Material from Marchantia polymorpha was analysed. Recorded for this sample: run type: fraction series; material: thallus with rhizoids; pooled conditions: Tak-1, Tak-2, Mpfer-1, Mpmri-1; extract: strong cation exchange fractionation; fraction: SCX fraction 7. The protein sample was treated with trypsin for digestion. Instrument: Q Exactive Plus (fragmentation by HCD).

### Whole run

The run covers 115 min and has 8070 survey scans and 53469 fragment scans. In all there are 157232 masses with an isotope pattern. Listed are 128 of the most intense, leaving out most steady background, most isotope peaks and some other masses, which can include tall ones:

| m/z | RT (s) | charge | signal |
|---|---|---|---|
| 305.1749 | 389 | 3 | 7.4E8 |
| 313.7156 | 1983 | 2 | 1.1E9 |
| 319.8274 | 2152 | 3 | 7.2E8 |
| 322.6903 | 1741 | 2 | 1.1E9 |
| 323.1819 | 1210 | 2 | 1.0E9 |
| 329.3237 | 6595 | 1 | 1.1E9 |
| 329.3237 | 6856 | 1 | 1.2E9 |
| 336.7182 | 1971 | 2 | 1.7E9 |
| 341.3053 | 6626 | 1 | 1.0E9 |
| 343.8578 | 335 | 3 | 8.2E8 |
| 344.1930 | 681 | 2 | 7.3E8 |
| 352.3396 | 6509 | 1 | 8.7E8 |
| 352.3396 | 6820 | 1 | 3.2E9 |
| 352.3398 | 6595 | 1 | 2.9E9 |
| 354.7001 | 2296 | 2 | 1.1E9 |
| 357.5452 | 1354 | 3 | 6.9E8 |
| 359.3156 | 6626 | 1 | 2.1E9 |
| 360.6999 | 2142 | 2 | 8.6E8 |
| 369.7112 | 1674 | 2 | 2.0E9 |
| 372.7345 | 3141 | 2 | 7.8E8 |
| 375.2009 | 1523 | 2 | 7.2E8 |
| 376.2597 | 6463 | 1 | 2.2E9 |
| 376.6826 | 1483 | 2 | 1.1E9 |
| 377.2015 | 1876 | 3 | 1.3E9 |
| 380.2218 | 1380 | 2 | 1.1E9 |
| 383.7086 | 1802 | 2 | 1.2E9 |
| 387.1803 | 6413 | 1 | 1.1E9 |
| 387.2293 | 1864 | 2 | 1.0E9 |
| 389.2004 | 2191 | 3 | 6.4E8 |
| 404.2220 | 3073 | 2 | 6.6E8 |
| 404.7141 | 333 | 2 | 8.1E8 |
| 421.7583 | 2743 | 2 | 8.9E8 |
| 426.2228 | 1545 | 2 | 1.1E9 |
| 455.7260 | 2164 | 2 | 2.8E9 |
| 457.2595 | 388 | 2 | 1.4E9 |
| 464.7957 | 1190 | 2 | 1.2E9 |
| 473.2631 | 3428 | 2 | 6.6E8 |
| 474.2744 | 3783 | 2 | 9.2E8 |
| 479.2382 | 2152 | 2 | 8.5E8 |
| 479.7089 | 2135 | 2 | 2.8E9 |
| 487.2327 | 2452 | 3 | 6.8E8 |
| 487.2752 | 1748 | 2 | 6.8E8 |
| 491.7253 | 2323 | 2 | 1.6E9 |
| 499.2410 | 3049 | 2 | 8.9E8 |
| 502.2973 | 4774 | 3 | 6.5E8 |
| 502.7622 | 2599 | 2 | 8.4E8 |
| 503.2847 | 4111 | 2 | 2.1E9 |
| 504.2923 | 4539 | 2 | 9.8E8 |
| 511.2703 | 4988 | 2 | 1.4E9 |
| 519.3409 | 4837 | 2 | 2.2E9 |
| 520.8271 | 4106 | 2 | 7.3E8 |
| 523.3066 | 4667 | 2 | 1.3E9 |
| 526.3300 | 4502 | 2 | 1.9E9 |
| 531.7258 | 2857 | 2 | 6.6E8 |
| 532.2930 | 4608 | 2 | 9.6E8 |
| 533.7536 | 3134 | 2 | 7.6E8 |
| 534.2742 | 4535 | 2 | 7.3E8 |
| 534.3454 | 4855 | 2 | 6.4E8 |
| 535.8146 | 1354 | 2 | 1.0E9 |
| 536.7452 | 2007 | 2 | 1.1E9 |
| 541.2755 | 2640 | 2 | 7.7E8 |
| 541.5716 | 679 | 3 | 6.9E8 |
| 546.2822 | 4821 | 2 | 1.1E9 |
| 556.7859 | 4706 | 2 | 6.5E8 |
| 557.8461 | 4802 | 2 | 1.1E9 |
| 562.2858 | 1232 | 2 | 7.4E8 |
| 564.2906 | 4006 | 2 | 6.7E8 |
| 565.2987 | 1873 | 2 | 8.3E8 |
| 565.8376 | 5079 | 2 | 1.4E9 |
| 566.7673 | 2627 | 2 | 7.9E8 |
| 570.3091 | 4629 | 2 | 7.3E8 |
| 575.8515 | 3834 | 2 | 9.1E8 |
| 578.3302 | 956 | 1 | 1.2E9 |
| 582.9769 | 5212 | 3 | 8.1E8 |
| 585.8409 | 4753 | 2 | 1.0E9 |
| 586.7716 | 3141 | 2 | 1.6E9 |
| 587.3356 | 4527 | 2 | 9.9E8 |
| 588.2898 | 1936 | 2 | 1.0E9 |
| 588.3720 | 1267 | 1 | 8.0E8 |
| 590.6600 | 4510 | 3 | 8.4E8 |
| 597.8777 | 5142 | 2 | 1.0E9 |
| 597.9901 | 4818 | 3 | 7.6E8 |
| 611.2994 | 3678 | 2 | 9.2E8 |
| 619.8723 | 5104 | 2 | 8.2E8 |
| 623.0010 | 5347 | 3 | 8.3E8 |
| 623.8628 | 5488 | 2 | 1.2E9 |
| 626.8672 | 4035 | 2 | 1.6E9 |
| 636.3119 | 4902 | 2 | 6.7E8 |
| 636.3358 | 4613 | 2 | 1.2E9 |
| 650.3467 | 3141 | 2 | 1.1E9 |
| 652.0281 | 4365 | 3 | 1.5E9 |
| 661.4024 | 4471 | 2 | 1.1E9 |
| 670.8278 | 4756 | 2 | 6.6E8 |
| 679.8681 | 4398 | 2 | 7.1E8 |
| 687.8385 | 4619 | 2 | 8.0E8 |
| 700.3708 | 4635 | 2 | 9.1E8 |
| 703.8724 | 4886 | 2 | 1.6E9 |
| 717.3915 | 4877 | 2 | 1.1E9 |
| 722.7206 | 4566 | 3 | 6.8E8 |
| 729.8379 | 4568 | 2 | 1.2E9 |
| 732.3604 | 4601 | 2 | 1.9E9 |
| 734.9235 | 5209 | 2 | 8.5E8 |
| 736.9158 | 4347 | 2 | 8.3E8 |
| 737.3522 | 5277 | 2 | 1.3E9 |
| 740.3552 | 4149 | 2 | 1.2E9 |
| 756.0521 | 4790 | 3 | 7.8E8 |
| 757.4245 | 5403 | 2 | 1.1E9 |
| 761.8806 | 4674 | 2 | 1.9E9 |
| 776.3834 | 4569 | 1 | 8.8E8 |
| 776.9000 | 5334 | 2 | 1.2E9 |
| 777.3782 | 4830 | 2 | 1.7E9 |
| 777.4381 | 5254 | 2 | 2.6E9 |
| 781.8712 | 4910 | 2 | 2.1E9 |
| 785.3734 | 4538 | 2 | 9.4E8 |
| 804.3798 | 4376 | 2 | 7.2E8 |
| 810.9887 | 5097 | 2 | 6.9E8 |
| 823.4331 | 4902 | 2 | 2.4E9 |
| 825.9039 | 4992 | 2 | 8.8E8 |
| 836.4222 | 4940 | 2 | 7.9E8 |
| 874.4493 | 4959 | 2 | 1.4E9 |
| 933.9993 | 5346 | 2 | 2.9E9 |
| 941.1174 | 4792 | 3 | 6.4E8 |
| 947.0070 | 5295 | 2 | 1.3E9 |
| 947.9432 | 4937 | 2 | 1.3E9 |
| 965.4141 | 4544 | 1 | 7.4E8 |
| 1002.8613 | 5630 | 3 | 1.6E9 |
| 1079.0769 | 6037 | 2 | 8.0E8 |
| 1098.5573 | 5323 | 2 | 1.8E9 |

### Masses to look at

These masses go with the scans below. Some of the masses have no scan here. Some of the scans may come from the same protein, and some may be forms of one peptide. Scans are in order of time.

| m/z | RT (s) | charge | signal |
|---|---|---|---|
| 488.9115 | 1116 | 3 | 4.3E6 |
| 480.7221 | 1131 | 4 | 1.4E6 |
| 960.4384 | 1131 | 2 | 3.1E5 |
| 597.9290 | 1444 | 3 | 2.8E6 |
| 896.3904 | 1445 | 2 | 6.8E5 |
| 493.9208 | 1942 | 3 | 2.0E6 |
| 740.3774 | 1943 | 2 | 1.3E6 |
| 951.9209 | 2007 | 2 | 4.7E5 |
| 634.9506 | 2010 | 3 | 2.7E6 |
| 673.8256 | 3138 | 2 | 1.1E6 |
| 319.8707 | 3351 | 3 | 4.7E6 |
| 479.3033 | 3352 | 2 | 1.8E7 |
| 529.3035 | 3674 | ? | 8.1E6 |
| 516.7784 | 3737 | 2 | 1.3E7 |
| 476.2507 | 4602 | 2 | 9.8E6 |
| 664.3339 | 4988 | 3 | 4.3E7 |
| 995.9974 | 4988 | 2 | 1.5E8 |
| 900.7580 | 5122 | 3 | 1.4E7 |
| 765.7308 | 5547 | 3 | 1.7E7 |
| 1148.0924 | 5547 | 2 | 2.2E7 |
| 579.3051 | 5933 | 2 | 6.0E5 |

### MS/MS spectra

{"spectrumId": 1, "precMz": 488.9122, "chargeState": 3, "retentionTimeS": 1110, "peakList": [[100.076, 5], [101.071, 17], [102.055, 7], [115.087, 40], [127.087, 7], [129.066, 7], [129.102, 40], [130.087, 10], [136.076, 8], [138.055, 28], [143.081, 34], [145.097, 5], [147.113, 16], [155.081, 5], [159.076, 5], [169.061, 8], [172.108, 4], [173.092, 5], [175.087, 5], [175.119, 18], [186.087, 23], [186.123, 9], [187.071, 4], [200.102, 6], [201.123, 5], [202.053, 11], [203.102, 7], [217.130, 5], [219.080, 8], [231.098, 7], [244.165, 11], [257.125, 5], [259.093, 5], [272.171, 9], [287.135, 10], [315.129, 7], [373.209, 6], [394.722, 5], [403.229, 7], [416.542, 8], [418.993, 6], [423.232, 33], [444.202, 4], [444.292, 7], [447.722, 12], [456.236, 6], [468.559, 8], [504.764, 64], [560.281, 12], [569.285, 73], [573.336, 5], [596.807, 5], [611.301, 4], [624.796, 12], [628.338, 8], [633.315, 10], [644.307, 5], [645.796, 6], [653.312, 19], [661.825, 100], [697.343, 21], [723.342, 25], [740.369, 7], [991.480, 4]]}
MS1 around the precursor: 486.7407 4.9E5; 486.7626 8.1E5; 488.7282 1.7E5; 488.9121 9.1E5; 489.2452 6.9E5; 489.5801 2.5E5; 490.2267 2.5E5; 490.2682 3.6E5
Peaks accounted for:
* 175.119 = y1+ +R
* 272.171 = y2+ +P
* 394.722 = y7++
* 423.232 = y8++ +G
* 504.764 = y9++ +Y
* 569.285 = y10++ +E
* 633.315 = y11++ +Q
* 661.825 = y12++ +G
* 697.343 = y13++ +A
* 143.081 = b2+ +AA
* 200.102 = b3+ +G
* 560.281 = y10-H2O++
* 624.796 = y11-NH3++
* 653.312 = y12-NH3++
* 115.087 = a2+
* 172.108 = a3+
* 129.066 = AG internal
* 159.076 = GT internal
* 186.087 = GQ internal
* 203.102 = TT internal
* 257.125 = AGQ internal
* 315.129 = GQE internal
* 101.071 = imm. Q
* 102.055 = imm. E
* 136.076 = imm. Y
Sequence: AAGQEYGTTTGRPR (confidence 99%)
Protein: Adenylosuccinate synthetase, chloroplastic (PURA, A0A176VFQ6)

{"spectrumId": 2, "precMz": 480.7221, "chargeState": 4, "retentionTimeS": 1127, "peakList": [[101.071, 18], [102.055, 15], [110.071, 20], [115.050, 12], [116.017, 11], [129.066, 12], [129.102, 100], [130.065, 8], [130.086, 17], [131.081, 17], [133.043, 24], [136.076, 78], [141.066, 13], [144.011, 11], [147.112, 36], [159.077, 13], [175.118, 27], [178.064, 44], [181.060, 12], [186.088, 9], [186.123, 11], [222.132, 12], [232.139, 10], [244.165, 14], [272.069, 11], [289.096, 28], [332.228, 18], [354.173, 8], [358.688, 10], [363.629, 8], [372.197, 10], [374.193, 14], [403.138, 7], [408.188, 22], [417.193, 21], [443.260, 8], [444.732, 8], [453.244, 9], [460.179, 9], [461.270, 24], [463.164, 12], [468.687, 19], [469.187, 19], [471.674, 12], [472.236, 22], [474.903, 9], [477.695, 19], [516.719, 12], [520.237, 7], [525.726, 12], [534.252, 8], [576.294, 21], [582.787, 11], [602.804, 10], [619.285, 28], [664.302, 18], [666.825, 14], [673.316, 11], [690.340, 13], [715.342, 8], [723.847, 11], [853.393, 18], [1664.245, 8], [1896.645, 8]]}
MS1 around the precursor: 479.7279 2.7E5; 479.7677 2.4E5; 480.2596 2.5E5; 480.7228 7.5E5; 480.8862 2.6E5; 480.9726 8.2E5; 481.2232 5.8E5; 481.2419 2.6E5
Peaks accounted for:
* 147.112 = y1+ +K
* 332.228 = y3+ +GK
* 461.270 = y4+ +E
* 576.294 = y5+ +D
* 690.340 = y6+ +N
* 602.804 = y10++
* 666.825 = y12++ +AG
* 723.847 = y13++ +N
* 289.096 = b2+ +C(cam)Q
* 403.138 = b4+ +GG
* 477.695 = b10++
* 129.102 = y1-H2O+
* 130.086 = y1-NH3+
* 443.260 = y4-H2O+
* 222.132 = y4-H2O++
* 673.316 = y6-NH3+
* 715.342 = y13-NH3++
* 272.069 = b2-NH3+
* 468.687 = b10-H2O++
* 525.726 = b11-NH3++
* 133.043 = a1+
* 115.050 = GG internal
* 129.066 = GA internal
* 186.088 = QG internal
* 186.123 = GK internal
* 101.071 = imm. Q
* 102.055 = imm. E
* 110.071 = imm. H
* 136.076 = imm. Y
* 469.187 = b10-H2O++ 13C
Sequence: C(cam)QGGANAGHTIYNDEGKK (confidence 99%)
Protein: Adenylosuccinate synthetase, chloroplastic (PURA, A0A176VFQ6)

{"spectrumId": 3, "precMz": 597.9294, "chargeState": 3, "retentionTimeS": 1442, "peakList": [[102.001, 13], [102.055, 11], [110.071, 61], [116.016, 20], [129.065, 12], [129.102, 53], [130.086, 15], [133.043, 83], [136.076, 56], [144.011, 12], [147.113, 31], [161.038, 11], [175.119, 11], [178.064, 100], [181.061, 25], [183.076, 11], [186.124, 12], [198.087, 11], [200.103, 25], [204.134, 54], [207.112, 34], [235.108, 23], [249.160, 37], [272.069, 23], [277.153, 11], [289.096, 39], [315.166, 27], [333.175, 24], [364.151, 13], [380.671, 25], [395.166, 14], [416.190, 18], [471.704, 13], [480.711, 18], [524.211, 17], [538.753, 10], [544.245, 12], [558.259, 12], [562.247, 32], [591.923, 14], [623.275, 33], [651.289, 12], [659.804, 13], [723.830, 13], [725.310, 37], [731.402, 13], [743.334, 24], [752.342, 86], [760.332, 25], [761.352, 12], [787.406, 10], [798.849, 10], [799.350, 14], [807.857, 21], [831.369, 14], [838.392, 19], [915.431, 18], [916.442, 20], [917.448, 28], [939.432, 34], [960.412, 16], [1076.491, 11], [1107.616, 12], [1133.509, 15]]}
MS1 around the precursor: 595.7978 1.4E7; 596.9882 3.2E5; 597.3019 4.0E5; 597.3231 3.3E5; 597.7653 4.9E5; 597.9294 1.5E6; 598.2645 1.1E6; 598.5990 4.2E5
Relative to scan 2, this peptide measures about 128.09 Da lighter. Shared peaks include that scan's b2+ and y1+. Moved by the same mass, divided by the ion's charge: scan 2's y3+ to 204.134 (y2+ here), y4+ to 333.175 (y3+ here), y6+ to 562.247 (y5+ here), y10++ to 538.753 (y9++ here), y13++ to 659.804 (y12++ here).
Peaks accounted for:
* 147.113 = y1+ +K
* 204.134 = y2+ +G
* 333.175 = y3+ +E
* 562.247 = y5+ +ND
* 725.310 = y6+ +Y
* 838.392 = y7+ +I
* 939.432 = y8+ +T
* 1076.491 = y9+ +H
* 538.753 = y9++
* 1133.509 = y10+ +G
* 659.804 = y12++ +NA
* 723.830 = y14++ +GA
* 752.342 = y15++ +G
* 289.096 = b2+ +C(cam)Q
* 129.102 = y1-H2O+
* 130.086 = y1-NH3+
* 186.124 = y2-H2O+
* 315.166 = y3-H2O+
* 558.259 = y10-H2O++
* 651.289 = y12-NH3++
* 743.334 = y15-H2O++
* 807.857 = y16-NH3++
* 272.069 = b2-NH3+
* 133.043 = a1+
* 591.923 = prec-H2O+++
* 129.065 = GA internal
* 249.160 = IY-CO internal
* 277.153 = IY internal
* 102.055 = imm. E
* 110.071 = imm. H
* 136.076 = imm. Y
Sequence: C(cam)QGGANAGHTIYNDEGK (confidence 99%)
Protein: Adenylosuccinate synthetase, chloroplastic (PURA, A0A176VFQ6)

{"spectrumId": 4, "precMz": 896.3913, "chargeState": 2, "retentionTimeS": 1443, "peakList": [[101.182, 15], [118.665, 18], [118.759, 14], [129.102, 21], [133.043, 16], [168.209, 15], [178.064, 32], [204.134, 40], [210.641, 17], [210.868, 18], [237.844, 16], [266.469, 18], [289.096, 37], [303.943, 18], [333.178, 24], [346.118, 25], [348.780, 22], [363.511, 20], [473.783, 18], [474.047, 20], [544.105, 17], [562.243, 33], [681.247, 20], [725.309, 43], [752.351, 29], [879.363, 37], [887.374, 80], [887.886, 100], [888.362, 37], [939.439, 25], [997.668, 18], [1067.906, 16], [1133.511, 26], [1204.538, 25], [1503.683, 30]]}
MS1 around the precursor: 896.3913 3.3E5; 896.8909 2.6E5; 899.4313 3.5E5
Same neutral mass as scan 3, at another charge and at about the same time. Shared peaks include that scan's b2+, y2+, y3+, y5+, y6+, y8+, y10+ and y15++.
Peaks accounted for:
* 204.134 = y2+ +GK
* 333.178 = y3+ +E
* 562.243 = y5+ +ND
* 725.309 = y6+ +Y
* 939.439 = y8+ +TI
* 1133.511 = y10+ +GH
* 1503.683 = y15+
* 752.351 = y15++
* 289.096 = b2+ +C(cam)Q
* 346.118 = b3+ +G
* 129.102 = y1-H2O+
* 133.043 = a1+
* 887.374 = prec-H2O++
Sequence: C(cam)QGGANAGHTIYNDEGK (confidence 99%)
Protein: Adenylosuccinate synthetase, chloroplastic (PURA, A0A176VFQ6)

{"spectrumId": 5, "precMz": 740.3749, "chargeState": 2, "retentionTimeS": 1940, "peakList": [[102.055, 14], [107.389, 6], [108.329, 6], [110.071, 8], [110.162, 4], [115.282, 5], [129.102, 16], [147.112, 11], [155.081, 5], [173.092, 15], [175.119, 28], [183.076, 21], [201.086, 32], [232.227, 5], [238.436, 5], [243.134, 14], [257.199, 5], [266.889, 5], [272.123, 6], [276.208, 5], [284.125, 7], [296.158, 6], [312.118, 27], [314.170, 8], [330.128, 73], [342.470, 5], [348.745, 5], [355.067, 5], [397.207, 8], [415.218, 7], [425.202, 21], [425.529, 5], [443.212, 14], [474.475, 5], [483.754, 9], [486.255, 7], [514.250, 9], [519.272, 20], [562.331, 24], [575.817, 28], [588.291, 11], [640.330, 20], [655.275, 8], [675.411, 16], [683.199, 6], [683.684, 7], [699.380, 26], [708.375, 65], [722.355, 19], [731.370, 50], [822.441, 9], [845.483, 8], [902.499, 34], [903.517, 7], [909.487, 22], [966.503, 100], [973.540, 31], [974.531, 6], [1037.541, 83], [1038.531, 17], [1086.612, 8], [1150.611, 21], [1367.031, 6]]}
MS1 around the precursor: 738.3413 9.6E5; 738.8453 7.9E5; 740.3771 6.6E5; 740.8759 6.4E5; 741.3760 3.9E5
Peaks accounted for:
* 175.119 = y1+ +R
* 562.331 = y5+
* 675.411 = y6+ +I
* 822.441 = y7+ +M(ox)
* 909.487 = y8+ +S
* 966.503 = y9+ +G
* 483.754 = y9++
* 1037.541 = y10+ +A
* 519.272 = y10++
* 1150.611 = y11+ +L
* 575.817 = y11++
* 640.330 = y12++ +E
* 201.086 = b2+ +EA
* 330.128 = b3+ +E
* 443.212 = b4+ +L
* 514.250 = b5+ +A
* 845.483 = y8-CH4SO+
* 902.499 = y9-CH4SO+
* 973.540 = y10-CH4SO+
* 183.076 = b2-H2O+
* 312.118 = b3-H2O+
* 425.202 = b4-H2O+
* 102.055 = a1+
* 173.092 = a2+
* 415.218 = a4+
* 486.255 = a5+
* 708.375 = prec-CH4SO++
* 731.370 = prec-H2O++
* 243.134 = EL internal
* 296.158 = AEL-H2O internal
* 314.170 = AEL internal
Sequence: EAELAGSM(ox)IGTTKR (confidence 99%)
Protein: Adenylosuccinate synthetase, chloroplastic (PURA, A0A176VFQ6)

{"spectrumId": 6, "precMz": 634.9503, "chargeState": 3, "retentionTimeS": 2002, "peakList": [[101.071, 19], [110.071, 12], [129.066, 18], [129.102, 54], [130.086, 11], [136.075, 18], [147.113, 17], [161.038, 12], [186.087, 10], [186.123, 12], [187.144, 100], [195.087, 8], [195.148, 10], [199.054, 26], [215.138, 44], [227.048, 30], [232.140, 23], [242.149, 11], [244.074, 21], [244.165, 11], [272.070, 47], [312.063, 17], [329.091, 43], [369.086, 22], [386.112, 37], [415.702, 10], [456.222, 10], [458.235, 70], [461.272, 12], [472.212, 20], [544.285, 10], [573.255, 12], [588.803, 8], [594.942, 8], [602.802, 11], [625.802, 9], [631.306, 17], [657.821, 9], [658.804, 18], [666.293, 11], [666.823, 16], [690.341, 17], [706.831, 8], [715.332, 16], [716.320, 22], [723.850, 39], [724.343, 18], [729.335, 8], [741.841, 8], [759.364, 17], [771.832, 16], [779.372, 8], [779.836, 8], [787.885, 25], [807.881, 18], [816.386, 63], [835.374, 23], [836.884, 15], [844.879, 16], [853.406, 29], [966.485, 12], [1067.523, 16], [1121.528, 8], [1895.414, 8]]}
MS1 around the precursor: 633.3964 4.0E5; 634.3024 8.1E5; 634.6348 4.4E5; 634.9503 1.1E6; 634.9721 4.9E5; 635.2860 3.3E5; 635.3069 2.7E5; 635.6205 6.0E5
Against scan 2, this peptide measures about 17.03 Da lighter. The peaks in common include scan 2's y1+, y4+, y6+, y10++, y12++ and y13++. Shifted by that mass: that scan's b2+ to 272.070, b4+ to 386.112.
Peaks accounted for:
* 147.113 = y1+ +K
* 461.272 = y4+ +EGK
* 690.341 = y6+ +ND
* 853.406 = y7+ +Y
* 966.485 = y8+ +I
* 1067.523 = y9+ +T
* 602.802 = y10++ +H
* 631.306 = y11++ +G
* 666.823 = y12++ +A
* 723.850 = y13++ +N
* 759.364 = y14++ +A
* 787.885 = y15++ +G
* 816.386 = y16++ +G
* 272.070 = b2+ +C(cam)Q(-nh3)
* 329.091 = b3+ +G
* 386.112 = b4+ +G
* 129.102 = y1-H2O+
* 130.086 = y1-NH3+
* 657.821 = y12-H2O++
* 715.332 = y13-NH3++
* 779.372 = y15-NH3++
* 807.881 = y16-NH3++
* 312.063 = b3-NH3+
* 369.086 = b4-NH3+
* 244.074 = a2+
* 101.071 = GA-CO internal
* 129.066 = GA internal
* 186.087 = AN internal
* 186.123 = GK internal
* 187.144 = TI-CO internal
* 195.087 = GH internal
* 215.138 = TI internal
* 110.071 = imm. H
* 136.075 = imm. Y
Sequence: C(cam)Q(-nh3)GGANAGHTIYNDEGKK (confidence 90%)
Protein: Adenylosuccinate synthetase, chloroplastic (PURA, A0A176VFQ6)

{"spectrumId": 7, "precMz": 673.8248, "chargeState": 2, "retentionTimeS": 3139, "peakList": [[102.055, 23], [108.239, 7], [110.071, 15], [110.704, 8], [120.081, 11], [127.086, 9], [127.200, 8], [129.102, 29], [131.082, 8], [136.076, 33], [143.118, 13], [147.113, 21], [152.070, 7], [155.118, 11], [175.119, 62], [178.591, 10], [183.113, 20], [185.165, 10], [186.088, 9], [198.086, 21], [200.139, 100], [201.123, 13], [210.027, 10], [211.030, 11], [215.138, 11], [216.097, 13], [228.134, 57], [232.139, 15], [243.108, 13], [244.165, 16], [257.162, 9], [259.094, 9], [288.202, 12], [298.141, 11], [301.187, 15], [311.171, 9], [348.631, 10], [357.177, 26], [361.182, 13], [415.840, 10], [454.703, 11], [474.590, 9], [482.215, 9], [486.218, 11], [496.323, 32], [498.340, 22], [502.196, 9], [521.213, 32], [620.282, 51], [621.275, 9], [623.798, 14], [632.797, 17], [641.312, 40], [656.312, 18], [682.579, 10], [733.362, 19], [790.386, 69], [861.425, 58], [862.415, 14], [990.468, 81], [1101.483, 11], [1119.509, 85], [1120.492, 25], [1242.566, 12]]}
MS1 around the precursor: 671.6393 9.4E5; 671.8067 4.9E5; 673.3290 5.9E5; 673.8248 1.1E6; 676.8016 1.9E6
Peaks accounted for:
* 175.119 = y1+ +R
* 232.139 = y2+ +G
* 361.182 = y3+ +E
* 521.213 = y4+ +C(cam)
* 620.282 = y5+ +V
* 733.362 = y6+ +I
* 790.386 = y7+ +G
* 861.425 = y8+ +A
* 990.468 = y9+ +E
* 1119.509 = y10+ +E
* 228.134 = b2+ +NL
* 357.177 = b3+ +E
* 486.218 = b4+ +E
* 200.139 = a2+
* 259.094 = EE internal
* 102.055 = imm. E
Sequence: NLEEAGIVC(cam)EGR (confidence 99%)
Protein: Adenylosuccinate synthetase, chloroplastic (PURA, A0A176VFQ6)

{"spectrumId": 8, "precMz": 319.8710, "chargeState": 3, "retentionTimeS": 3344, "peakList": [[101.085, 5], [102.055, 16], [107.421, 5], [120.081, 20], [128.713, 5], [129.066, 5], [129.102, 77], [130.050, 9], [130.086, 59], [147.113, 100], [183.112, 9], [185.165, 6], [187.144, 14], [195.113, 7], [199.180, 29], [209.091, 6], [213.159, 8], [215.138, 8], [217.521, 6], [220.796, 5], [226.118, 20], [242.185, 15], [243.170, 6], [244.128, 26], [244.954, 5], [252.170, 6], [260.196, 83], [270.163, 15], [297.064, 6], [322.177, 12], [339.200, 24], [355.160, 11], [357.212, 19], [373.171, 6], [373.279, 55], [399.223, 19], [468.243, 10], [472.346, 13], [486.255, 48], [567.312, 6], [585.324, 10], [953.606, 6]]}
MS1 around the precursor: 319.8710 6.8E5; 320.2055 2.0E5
Peaks accounted for:
* 147.113 = y1+ +K
* 260.196 = y2+ +L
* 373.279 = y3+ +L
* 187.144 = y3++
* 472.346 = y4+ +V
* 244.128 = b2+ +DK
* 357.212 = b3+ +L
* 486.255 = b4+ +E
* 585.324 = b5+ +V
* 129.102 = y1-H2O+
* 130.086 = y1-NH3+
* 242.185 = y2-H2O+
* 243.170 = y2-NH3+
* 226.118 = b2-H2O+
* 339.200 = b3-H2O+
* 468.243 = b4-H2O+
* 567.312 = b5-H2O+
* 185.165 = VL-CO internal
* 213.159 = VL internal
* 102.055 = imm. E
Sequence: DKLEVLLK (confidence 99%)
Protein: Adenylosuccinate synthetase, chloroplastic (PURA, A0A176VFQ6)

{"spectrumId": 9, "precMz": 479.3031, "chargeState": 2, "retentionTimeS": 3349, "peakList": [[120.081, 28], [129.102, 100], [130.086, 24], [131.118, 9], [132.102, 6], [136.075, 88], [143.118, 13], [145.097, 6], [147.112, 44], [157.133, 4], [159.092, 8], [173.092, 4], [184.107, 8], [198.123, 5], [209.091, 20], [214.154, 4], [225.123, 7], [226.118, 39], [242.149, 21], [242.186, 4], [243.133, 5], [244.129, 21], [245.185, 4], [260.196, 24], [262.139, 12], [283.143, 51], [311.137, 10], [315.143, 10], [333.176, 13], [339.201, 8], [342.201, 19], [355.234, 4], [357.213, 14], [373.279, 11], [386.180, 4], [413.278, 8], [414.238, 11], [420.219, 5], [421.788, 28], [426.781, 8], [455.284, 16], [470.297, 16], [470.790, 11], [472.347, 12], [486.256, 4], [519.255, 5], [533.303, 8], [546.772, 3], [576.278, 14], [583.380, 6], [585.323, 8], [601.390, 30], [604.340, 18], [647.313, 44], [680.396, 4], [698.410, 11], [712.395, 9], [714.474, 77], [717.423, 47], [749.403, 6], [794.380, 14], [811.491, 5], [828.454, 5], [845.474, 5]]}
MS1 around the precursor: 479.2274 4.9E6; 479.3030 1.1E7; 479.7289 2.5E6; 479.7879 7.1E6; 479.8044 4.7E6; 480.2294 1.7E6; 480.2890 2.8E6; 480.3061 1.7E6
Same neutral mass as scan 8, at another charge and at about the same time. Recurring here: that scan's b2+, b3+, b4+, b5+, y1+, y2+, y3+ and y4+.
Peaks accounted for:
* 147.112 = y1+ +K
* 260.196 = y2+ +L
* 373.279 = y3+ +L
* 472.347 = y4+ +V
* 601.390 = y5+ +E
* 714.474 = y6+ +L
* 421.788 = y7++ +K
* 244.129 = b2+ +DK
* 357.213 = b3+ +L
* 486.256 = b4+ +E
* 585.323 = b5+ +V
* 698.410 = b6+ +L
* 811.491 = b7+ +L
* 129.102 = y1-H2O+
* 130.086 = y1-NH3+
* 242.186 = y2-H2O+
* 583.380 = y5-H2O+
* 413.278 = y7-NH3++
* 226.118 = b2-H2O+
* 339.201 = b3-H2O+
* 680.396 = b6-H2O+
* 470.297 = prec-H2O++
* 470.790 = prec-NH3++
* 342.201 = LEV internal
* 455.284 = LEVL internal
Sequence: DKLEVLLK (confidence 99%)
Protein: Adenylosuccinate synthetase, chloroplastic (PURA, A0A176VFQ6)
Probably mixed in: YFAGWADK/2 at m/z 479.23, with y2+ 262.139, b2+ 311.137, y3+ 333.176, y4+ 519.255, y5+ 576.278, y6+ 647.313, y7+ 794.380

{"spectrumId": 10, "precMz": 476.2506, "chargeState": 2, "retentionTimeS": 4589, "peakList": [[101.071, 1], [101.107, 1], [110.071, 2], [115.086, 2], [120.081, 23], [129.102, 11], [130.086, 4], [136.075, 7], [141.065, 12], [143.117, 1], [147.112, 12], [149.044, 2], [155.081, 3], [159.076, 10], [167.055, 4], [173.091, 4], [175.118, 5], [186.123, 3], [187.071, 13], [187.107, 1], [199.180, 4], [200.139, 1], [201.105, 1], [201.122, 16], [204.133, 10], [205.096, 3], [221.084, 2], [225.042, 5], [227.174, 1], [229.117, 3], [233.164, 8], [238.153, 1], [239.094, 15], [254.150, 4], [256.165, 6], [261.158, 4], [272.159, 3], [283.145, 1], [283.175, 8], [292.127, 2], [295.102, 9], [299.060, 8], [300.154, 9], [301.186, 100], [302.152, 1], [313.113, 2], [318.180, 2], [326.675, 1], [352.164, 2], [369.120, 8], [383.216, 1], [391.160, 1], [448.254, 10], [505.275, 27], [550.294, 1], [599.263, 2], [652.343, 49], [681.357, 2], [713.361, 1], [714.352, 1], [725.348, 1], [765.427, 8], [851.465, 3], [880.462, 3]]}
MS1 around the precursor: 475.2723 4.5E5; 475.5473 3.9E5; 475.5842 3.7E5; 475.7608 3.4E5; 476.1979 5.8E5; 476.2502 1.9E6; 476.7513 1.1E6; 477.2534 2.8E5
Peaks accounted for:
* 147.112 = y1+ +K
* 204.133 = y2+ +G
* 301.186 = y3+ +P
* 448.254 = y4+ +F
* 505.275 = y5+ +G
* 652.343 = y6+ +F
* 326.675 = y6++
* 765.427 = y7+ +I
* 383.216 = y7++
* 187.071 = b2+ +AD
* 300.154 = b3+ +I
* 129.102 = y1-H2O+
* 130.086 = y1-NH3+
* 186.123 = y2-H2O+
* 187.107 = y2-NH3+
* 283.175 = y3-H2O+
* 159.076 = a2+
* 272.159 = a3+
* 155.081 = PG internal
* 201.122 = DI-CO internal
* 205.096 = FG internal
* 229.117 = DI internal
* 233.164 = IF-CO internal
* 261.158 = IF internal
* 318.180 = IFG internal
* 352.164 = FGF internal
* 101.107 = imm. K
* 120.081 = imm. F
Sequence: ADIFGFPGK (confidence 99%)
Protein: Pherophorin domain-containing protein (MARPO_0082s0019, A0A2R6WJX8)

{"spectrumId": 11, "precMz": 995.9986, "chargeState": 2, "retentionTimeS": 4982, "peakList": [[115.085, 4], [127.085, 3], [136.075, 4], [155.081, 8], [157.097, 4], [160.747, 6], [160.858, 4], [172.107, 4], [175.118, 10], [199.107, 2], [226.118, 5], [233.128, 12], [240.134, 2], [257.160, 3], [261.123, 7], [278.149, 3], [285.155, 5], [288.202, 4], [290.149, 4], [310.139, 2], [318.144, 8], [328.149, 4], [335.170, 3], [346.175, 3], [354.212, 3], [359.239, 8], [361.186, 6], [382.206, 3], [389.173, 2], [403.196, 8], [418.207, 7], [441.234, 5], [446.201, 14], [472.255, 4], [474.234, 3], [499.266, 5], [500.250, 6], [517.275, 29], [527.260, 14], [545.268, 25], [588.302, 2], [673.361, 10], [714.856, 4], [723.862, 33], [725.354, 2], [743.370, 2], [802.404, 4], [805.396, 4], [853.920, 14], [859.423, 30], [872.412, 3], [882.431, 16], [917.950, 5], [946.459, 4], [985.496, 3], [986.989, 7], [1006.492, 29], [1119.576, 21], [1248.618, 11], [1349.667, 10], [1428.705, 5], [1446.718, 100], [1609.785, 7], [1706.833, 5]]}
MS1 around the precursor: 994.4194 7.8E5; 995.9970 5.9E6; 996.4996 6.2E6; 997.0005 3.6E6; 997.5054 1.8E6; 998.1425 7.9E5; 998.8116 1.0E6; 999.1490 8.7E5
Peaks accounted for:
* 175.118 = y1+ +R
* 288.202 = y2+ +L
* 359.239 = y3+ +A
* 673.361 = y6+ +QGE
* 802.404 = y7+ +E
* 859.423 = y8+ +G
* 1006.492 = y9+ +F
* 1119.576 = y10+ +L
* 1248.618 = y11+ +E
* 1349.667 = y12+ +T
* 723.862 = y13++ +P
* 1609.785 = y14+ +Y
* 805.396 = y14++
* 1706.833 = y15+ +P
* 853.920 = y15++
* 882.431 = y16++ +G
* 917.950 = y17++ +A
* 946.459 = y18++ +G
* 157.097 = b2+ +VG
* 285.155 = b4+ +AG
* 382.206 = b5+ +P
* 545.268 = b6+ +Y
* 743.370 = b8+ +PT
* 872.412 = b9+ +E
* 985.496 = b10+ +L
* 714.856 = y13-H2O++
* 527.260 = b6-H2O+
* 725.354 = b8-H2O+
* 257.160 = a4+
* 354.212 = a5+
* 517.275 = a6+
* 986.989 = prec-H2O++
* 127.085 = GP-CO internal
* 155.081 = GP internal
* 199.107 = PT internal
* 226.118 = AGP internal
* 233.128 = PY-CO internal
* 261.123 = PY internal
* 310.139 = PTE-H2O internal
* 318.144 = GPY internal
* 328.149 = PTE internal
* 441.234 = PTEL internal
* 588.302 = PTELF internal
* 136.075 = imm. Y
Sequence: VGAGPYPTELFGEQGEALR (confidence 99%)
Protein: Adenylosuccinate synthetase, chloroplastic (PURA, A0A176VFQ6)

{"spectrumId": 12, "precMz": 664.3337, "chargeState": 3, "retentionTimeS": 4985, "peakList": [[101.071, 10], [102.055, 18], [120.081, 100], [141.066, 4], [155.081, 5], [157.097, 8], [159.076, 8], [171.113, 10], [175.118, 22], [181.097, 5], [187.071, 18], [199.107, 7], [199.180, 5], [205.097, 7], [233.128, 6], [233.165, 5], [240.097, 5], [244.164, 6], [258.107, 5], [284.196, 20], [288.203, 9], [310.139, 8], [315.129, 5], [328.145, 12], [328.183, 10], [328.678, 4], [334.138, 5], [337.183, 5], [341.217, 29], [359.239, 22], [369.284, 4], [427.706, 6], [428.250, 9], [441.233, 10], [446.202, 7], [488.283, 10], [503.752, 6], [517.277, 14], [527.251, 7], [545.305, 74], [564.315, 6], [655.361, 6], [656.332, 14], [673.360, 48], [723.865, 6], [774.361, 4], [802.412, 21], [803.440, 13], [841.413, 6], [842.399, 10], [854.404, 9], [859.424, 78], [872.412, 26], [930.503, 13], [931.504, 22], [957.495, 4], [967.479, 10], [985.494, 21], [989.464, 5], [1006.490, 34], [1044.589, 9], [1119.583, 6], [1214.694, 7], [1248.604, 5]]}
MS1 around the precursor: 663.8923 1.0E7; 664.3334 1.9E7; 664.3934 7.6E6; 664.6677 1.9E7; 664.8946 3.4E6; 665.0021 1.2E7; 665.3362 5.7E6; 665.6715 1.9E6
The same neutral mass as scan 11, at another charge and at about the same time. Recurring here: that scan's y3+, y6+, y7+, y8+, y9+, y10+, y11+ and y13++.
Peaks accounted for:
* 175.118 = y1+ +R
* 288.203 = y2+ +L
* 359.239 = y3+ +A
* 488.283 = y4+ +E
* 545.305 = y5+ +G
* 673.360 = y6+ +Q
* 337.183 = y6++
* 802.412 = y7+ +E
* 859.424 = y8+ +G
* 1006.490 = y9+ +F
* 503.752 = y9++
* 1119.583 = y10+ +L
* 1248.604 = y11+ +E
* 723.865 = y13++ +PT
* 157.097 = b2+ +VG
* 872.412 = b9+
* 985.494 = b10+ +L
* 656.332 = y6-NH3+
* 328.183 = y6-H2O++
* 841.413 = y8-H2O+
* 842.399 = y8-NH3+
* 989.464 = y9-NH3+
* 854.404 = b9-H2O+
* 967.479 = b10-H2O+
* 957.495 = a10+
* 155.081 = GP internal
* 159.076 = GE-CO internal
* 181.097 = PT-H2O internal
* 187.071 = GE internal
* 199.107 = PT internal
* 205.097 = FG internal
* 240.097 = EQ-H2O internal
* 258.107 = EQ internal
* 315.129 = GEQ internal
* 334.138 = FGE internal
* 441.233 = PTEL internal
* 101.071 = imm. Q
* 102.055 = imm. E
* 120.081 = imm. F
Sequence: VGAGPYPTELFGEQGEALR (confidence 99%)
Protein: Adenylosuccinate synthetase, chloroplastic (PURA, A0A176VFQ6)
Probably mixed in: IGLIQFQVSPPK/2 at m/z 663.89, with b2+ 171.113, y2+ 244.164, b3+ 284.196, y3+ 341.217, y4+ 428.250, y8+ 930.503

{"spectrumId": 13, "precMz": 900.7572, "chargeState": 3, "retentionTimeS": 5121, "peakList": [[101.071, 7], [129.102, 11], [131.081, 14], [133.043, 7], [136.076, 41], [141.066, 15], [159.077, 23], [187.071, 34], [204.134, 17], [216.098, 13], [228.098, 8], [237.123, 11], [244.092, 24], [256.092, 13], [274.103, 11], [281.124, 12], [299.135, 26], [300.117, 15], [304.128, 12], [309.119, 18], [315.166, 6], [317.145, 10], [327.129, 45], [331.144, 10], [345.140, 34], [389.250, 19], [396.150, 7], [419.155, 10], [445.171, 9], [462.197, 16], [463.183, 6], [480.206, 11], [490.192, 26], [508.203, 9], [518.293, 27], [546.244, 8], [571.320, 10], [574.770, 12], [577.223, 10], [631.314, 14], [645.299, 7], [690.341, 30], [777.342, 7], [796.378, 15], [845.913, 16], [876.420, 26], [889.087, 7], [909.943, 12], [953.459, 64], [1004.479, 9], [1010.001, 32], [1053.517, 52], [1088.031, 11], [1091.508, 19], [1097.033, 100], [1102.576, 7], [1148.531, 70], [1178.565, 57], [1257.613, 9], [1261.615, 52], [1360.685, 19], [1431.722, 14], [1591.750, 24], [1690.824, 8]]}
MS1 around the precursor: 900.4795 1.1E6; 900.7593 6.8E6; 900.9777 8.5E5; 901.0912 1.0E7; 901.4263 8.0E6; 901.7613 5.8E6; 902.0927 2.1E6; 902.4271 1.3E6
Peaks accounted for:
* 204.134 = y2+ +GK
* 389.250 = y4+ +GK
* 518.293 = y5+ +E
* 690.341 = y7+ +GD
* 876.420 = y8+ +W
* 1004.479 = y9+ +Q
* 1091.508 = y10+ +S
* 1148.531 = y11+ +G
* 574.770 = y11++
* 1261.615 = y12+ +L
* 631.314 = y12++
* 1360.685 = y13+ +V
* 1431.722 = y14+ +A
* 1591.750 = y15+ +C(cam)
* 796.378 = y15++
* 1690.824 = y16+ +V
* 845.913 = y16++
* 909.943 = y17++ +Q
* 953.459 = y18++ +S
* 1010.001 = y19++ +L
* 1053.517 = y20++ +S
* 1097.033 = y21++ +S
* 1178.565 = y22++ +Y
* 187.071 = b2+ +AD
* 244.092 = b3+ +G
* 345.140 = b4+ +T
* 508.203 = b5+ +Y
* 129.102 = y1-H2O+
* 1088.031 = y21-H2O++
* 327.129 = b4-H2O+
* 490.192 = b5-H2O+
* 577.223 = b6-H2O+
* 777.342 = b8-H2O+
* 159.077 = a2+
* 216.098 = a3+
* 317.145 = a4+
* 480.206 = a5+
* 256.092 = DGT-H2O internal
* 274.103 = DGT internal
* 315.166 = SQV internal
* 331.144 = VC(cam)A internal
* 101.071 = imm. Q
* 133.043 = imm. C(cam)
* 136.076 = imm. Y
Sequence: ADGTYSSLSQVC(cam)AVLGSQWGDEGKGK (confidence 99%)
Protein: Adenylosuccinate synthetase, chloroplastic (PURA, A0A176VFQ6)

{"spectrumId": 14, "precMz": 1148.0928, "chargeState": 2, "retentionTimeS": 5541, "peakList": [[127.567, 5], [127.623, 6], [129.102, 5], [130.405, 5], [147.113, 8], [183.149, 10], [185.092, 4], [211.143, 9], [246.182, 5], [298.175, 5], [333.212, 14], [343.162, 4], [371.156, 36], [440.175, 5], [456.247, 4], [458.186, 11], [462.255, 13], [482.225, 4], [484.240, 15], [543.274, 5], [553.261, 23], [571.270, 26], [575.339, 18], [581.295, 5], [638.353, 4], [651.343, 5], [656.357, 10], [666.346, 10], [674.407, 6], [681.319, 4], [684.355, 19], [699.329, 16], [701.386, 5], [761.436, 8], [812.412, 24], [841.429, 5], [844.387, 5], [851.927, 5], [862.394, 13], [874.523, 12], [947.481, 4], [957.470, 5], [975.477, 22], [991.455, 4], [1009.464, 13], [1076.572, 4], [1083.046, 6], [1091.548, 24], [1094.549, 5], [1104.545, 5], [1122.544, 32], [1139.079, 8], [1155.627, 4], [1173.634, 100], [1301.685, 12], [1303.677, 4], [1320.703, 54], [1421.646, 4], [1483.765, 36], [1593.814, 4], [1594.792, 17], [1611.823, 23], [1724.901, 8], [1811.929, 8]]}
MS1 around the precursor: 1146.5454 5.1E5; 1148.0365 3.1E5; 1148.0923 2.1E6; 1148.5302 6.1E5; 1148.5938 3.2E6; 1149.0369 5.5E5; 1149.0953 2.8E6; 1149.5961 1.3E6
Peaks accounted for:
* 147.113 = y1+ +K
* 246.182 = y2+ +V
* 333.212 = y3+ +S
* 462.255 = y4+ +E
* 575.339 = y5+ +L
* 674.407 = y6+ +V
* 761.436 = y7+ +S
* 874.523 = y8+ +L
* 1076.572 = y10+ +SD
* 1173.634 = y11+ +P
* 1320.703 = y12+ +F
* 1483.765 = y13+ +Y
* 1611.823 = y14+ +Q
* 1724.901 = y15+ +I
* 1811.929 = y16+ +S
* 1091.548 = y20++
* 211.143 = b2+ +IP
* 298.175 = b3+ +S
* 484.240 = b5+ +GE
* 571.270 = b6+ +S
* 684.355 = b7+ +I
* 812.412 = b8+ +Q
* 975.477 = b9+ +Y
* 1122.544 = b10+ +F
* 1421.646 = b13+ +PSD
* 129.102 = y1-H2O+
* 1155.627 = y11-H2O+
* 1303.677 = y12-NH3+
* 1593.814 = y14-H2O+
* 1594.792 = y14-NH3+
* 553.261 = b6-H2O+
* 666.346 = b7-H2O+
* 957.470 = b9-H2O+
* 183.149 = a2+
* 456.247 = a5+
* 543.274 = a6+
* 656.357 = a7+
* 947.481 = a9+
* 1094.549 = a10+
* 1139.079 = prec-H2O++
* 185.092 = PS internal
* 371.156 = PSGE internal
* 458.186 = PSGES internal
Sequence: IPSGESIQYFPSDLSVLESVK (confidence 99%)
Protein: Adenylosuccinate synthetase, chloroplastic (PURA, A0A176VFQ6)

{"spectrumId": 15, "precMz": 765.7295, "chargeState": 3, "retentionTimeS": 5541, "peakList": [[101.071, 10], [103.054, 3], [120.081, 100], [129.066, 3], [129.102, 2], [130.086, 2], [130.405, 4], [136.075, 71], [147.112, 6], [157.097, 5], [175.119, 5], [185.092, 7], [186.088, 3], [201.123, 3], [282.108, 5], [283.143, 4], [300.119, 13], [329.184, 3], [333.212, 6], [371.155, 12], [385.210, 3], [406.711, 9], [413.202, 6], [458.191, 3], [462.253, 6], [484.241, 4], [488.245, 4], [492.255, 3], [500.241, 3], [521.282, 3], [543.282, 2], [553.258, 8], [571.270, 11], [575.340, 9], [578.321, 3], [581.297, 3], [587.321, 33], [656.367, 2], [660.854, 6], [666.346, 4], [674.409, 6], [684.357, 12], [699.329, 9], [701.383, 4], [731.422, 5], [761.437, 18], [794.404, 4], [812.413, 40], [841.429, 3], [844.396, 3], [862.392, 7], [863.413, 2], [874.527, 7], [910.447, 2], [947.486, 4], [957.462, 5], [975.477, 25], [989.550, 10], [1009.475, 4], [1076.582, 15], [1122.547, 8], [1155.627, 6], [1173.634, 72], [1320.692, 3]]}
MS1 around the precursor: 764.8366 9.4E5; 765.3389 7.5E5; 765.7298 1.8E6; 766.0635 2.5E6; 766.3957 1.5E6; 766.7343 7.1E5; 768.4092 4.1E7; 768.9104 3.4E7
Same neutral mass as scan 14, in a different charge state and at about the same time. The peaks in common include scan 14's y4+, y5+, y6+, y7+, y8+, y10+, y11+ and y12+.
Peaks accounted for:
* 147.112 = y1+ +K
* 333.212 = y3+ +SV
* 462.253 = y4+ +E
* 575.340 = y5+ +L
* 674.409 = y6+ +V
* 761.437 = y7+ +S
* 874.527 = y8+ +L
* 989.550 = y9+ +D
* 1076.582 = y10+ +S
* 1173.634 = y11+ +P
* 587.321 = y11++
* 1320.692 = y12+ +F
* 660.854 = y12++
* 484.241 = b5+
* 571.270 = b6+ +S
* 684.357 = b7+ +I
* 812.413 = b8+ +Q
* 975.477 = b9+ +Y
* 1122.547 = b10+ +F
* 129.102 = y1-H2O+
* 130.086 = y1-NH3+
* 1155.627 = y11-H2O+
* 578.321 = y11-H2O++
* 553.258 = b6-H2O+
* 666.346 = b7-H2O+
* 794.404 = b8-H2O+
* 957.462 = b9-H2O+
* 947.486 = a9+
* 157.097 = PS-CO internal
* 185.092 = PS internal
* 201.123 = SI internal
* 282.108 = PSD-H2O internal
* 300.119 = PSD internal
* 329.184 = SIQ internal
* 371.155 = PSGE internal
* 413.202 = PSDL internal
* 101.071 = imm. Q
* 120.081 = imm. F
* 136.075 = imm. Y
Sequence: IPSGESIQYFPSDLSVLESVK (confidence 98%)
Protein: Adenylosuccinate synthetase, chloroplastic (PURA, A0A176VFQ6)

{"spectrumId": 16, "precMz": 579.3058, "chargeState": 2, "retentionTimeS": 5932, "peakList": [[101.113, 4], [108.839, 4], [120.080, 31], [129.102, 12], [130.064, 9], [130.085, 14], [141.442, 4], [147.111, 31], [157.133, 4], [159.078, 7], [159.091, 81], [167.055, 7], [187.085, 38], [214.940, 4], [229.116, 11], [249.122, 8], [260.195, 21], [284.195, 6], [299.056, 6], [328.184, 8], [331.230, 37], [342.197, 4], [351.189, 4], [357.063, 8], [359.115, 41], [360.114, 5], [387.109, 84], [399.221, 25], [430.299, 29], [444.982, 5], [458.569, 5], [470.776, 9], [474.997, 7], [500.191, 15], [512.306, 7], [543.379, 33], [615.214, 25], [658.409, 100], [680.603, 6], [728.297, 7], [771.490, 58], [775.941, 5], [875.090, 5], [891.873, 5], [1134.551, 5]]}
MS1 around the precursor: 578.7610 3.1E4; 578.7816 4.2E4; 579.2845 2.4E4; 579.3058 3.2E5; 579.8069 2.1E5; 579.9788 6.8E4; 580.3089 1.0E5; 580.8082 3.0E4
Peaks accounted for:
* 147.111 = y1+ +K
* 260.195 = y2+ +L
* 331.230 = y3+ +A
* 430.299 = y4+ +V
* 543.379 = y5+ +I
* 658.409 = y6+ +D
* 771.490 = y7+ +L
* 387.109 = b3+ +C(pyrocam)GW
* 500.191 = b4+ +L
* 615.214 = b5+ +D
* 728.297 = b6+ +I
* 129.102 = y1-H2O+
* 130.085 = y1-NH3+
* 470.776 = y8-NH3++
* 359.115 = a3+
* 229.116 = LD internal
* 284.195 = IVA internal
* 328.184 = DIV internal
* 342.197 = LDI internal
* 399.221 = DIVA internal
* 159.091 = imm. W
Sequence: C(pyrocam)GWLDIVALK (confidence 70%)
Protein: Adenylosuccinate synthetase, chloroplastic (PURA, A0A176VFQ6), if the peptide is right

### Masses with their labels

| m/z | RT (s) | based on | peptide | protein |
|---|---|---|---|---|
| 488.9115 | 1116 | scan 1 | AAGQEYGTTTGRPR | PURA |
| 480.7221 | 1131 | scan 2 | C(cam)QGGANAGHTIYNDEGKK | PURA |
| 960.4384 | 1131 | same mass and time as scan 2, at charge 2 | C(cam)QGGANAGHTIYNDEGKK | PURA |
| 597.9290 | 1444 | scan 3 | C(cam)QGGANAGHTIYNDEGK | PURA |
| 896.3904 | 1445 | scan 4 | C(cam)QGGANAGHTIYNDEGK | PURA |
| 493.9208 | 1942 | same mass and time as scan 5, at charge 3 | EAELAGSM(ox)IGTTKR | PURA |
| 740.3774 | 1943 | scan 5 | EAELAGSM(ox)IGTTKR | PURA |
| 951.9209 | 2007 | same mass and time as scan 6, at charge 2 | C(cam)Q(-nh3)GGANAGHTIYNDEGKK | PURA |
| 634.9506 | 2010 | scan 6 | C(cam)Q(-nh3)GGANAGHTIYNDEGKK | PURA |
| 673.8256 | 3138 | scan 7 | NLEEAGIVC(cam)EGR | PURA |
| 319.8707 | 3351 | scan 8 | DKLEVLLK | PURA |
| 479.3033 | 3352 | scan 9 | DKLEVLLK | PURA |
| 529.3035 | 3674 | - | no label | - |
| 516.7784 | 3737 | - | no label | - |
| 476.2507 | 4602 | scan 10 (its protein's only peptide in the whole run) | ADIFGFPGK | Pherophorin domain-containing protein (A0A2R6WJX8) (rests on one peptide) |
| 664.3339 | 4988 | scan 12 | VGAGPYPTELFGEQGEALR | PURA |
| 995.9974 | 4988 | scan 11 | VGAGPYPTELFGEQGEALR | PURA |
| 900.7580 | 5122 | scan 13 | ADGTYSSLSQVC(cam)AVLGSQWGDEGKGK | PURA |
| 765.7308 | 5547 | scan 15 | IPSGESIQYFPSDLSVLESVK | PURA |
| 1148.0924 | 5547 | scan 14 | IPSGESIQYFPSDLSVLESVK | PURA |
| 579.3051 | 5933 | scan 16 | C(pyrocam)GWLDIVALK (uncertain) | PURA, if the peptide is right |

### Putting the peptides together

- Scans 1, 2, 3, 4, 5, 6, 7, 8, 9, 11, 12, 13, 14 and 15: 9 peptides of Adenylosuccinate synthetase, chloroplastic (PURA, A0A176VFQ6). These scans cover residues 86-111, 126-143, 179-190, 212-225, 253-260, 363-395 and 439-459 of its 516 residues. Scan 16 may belong here too.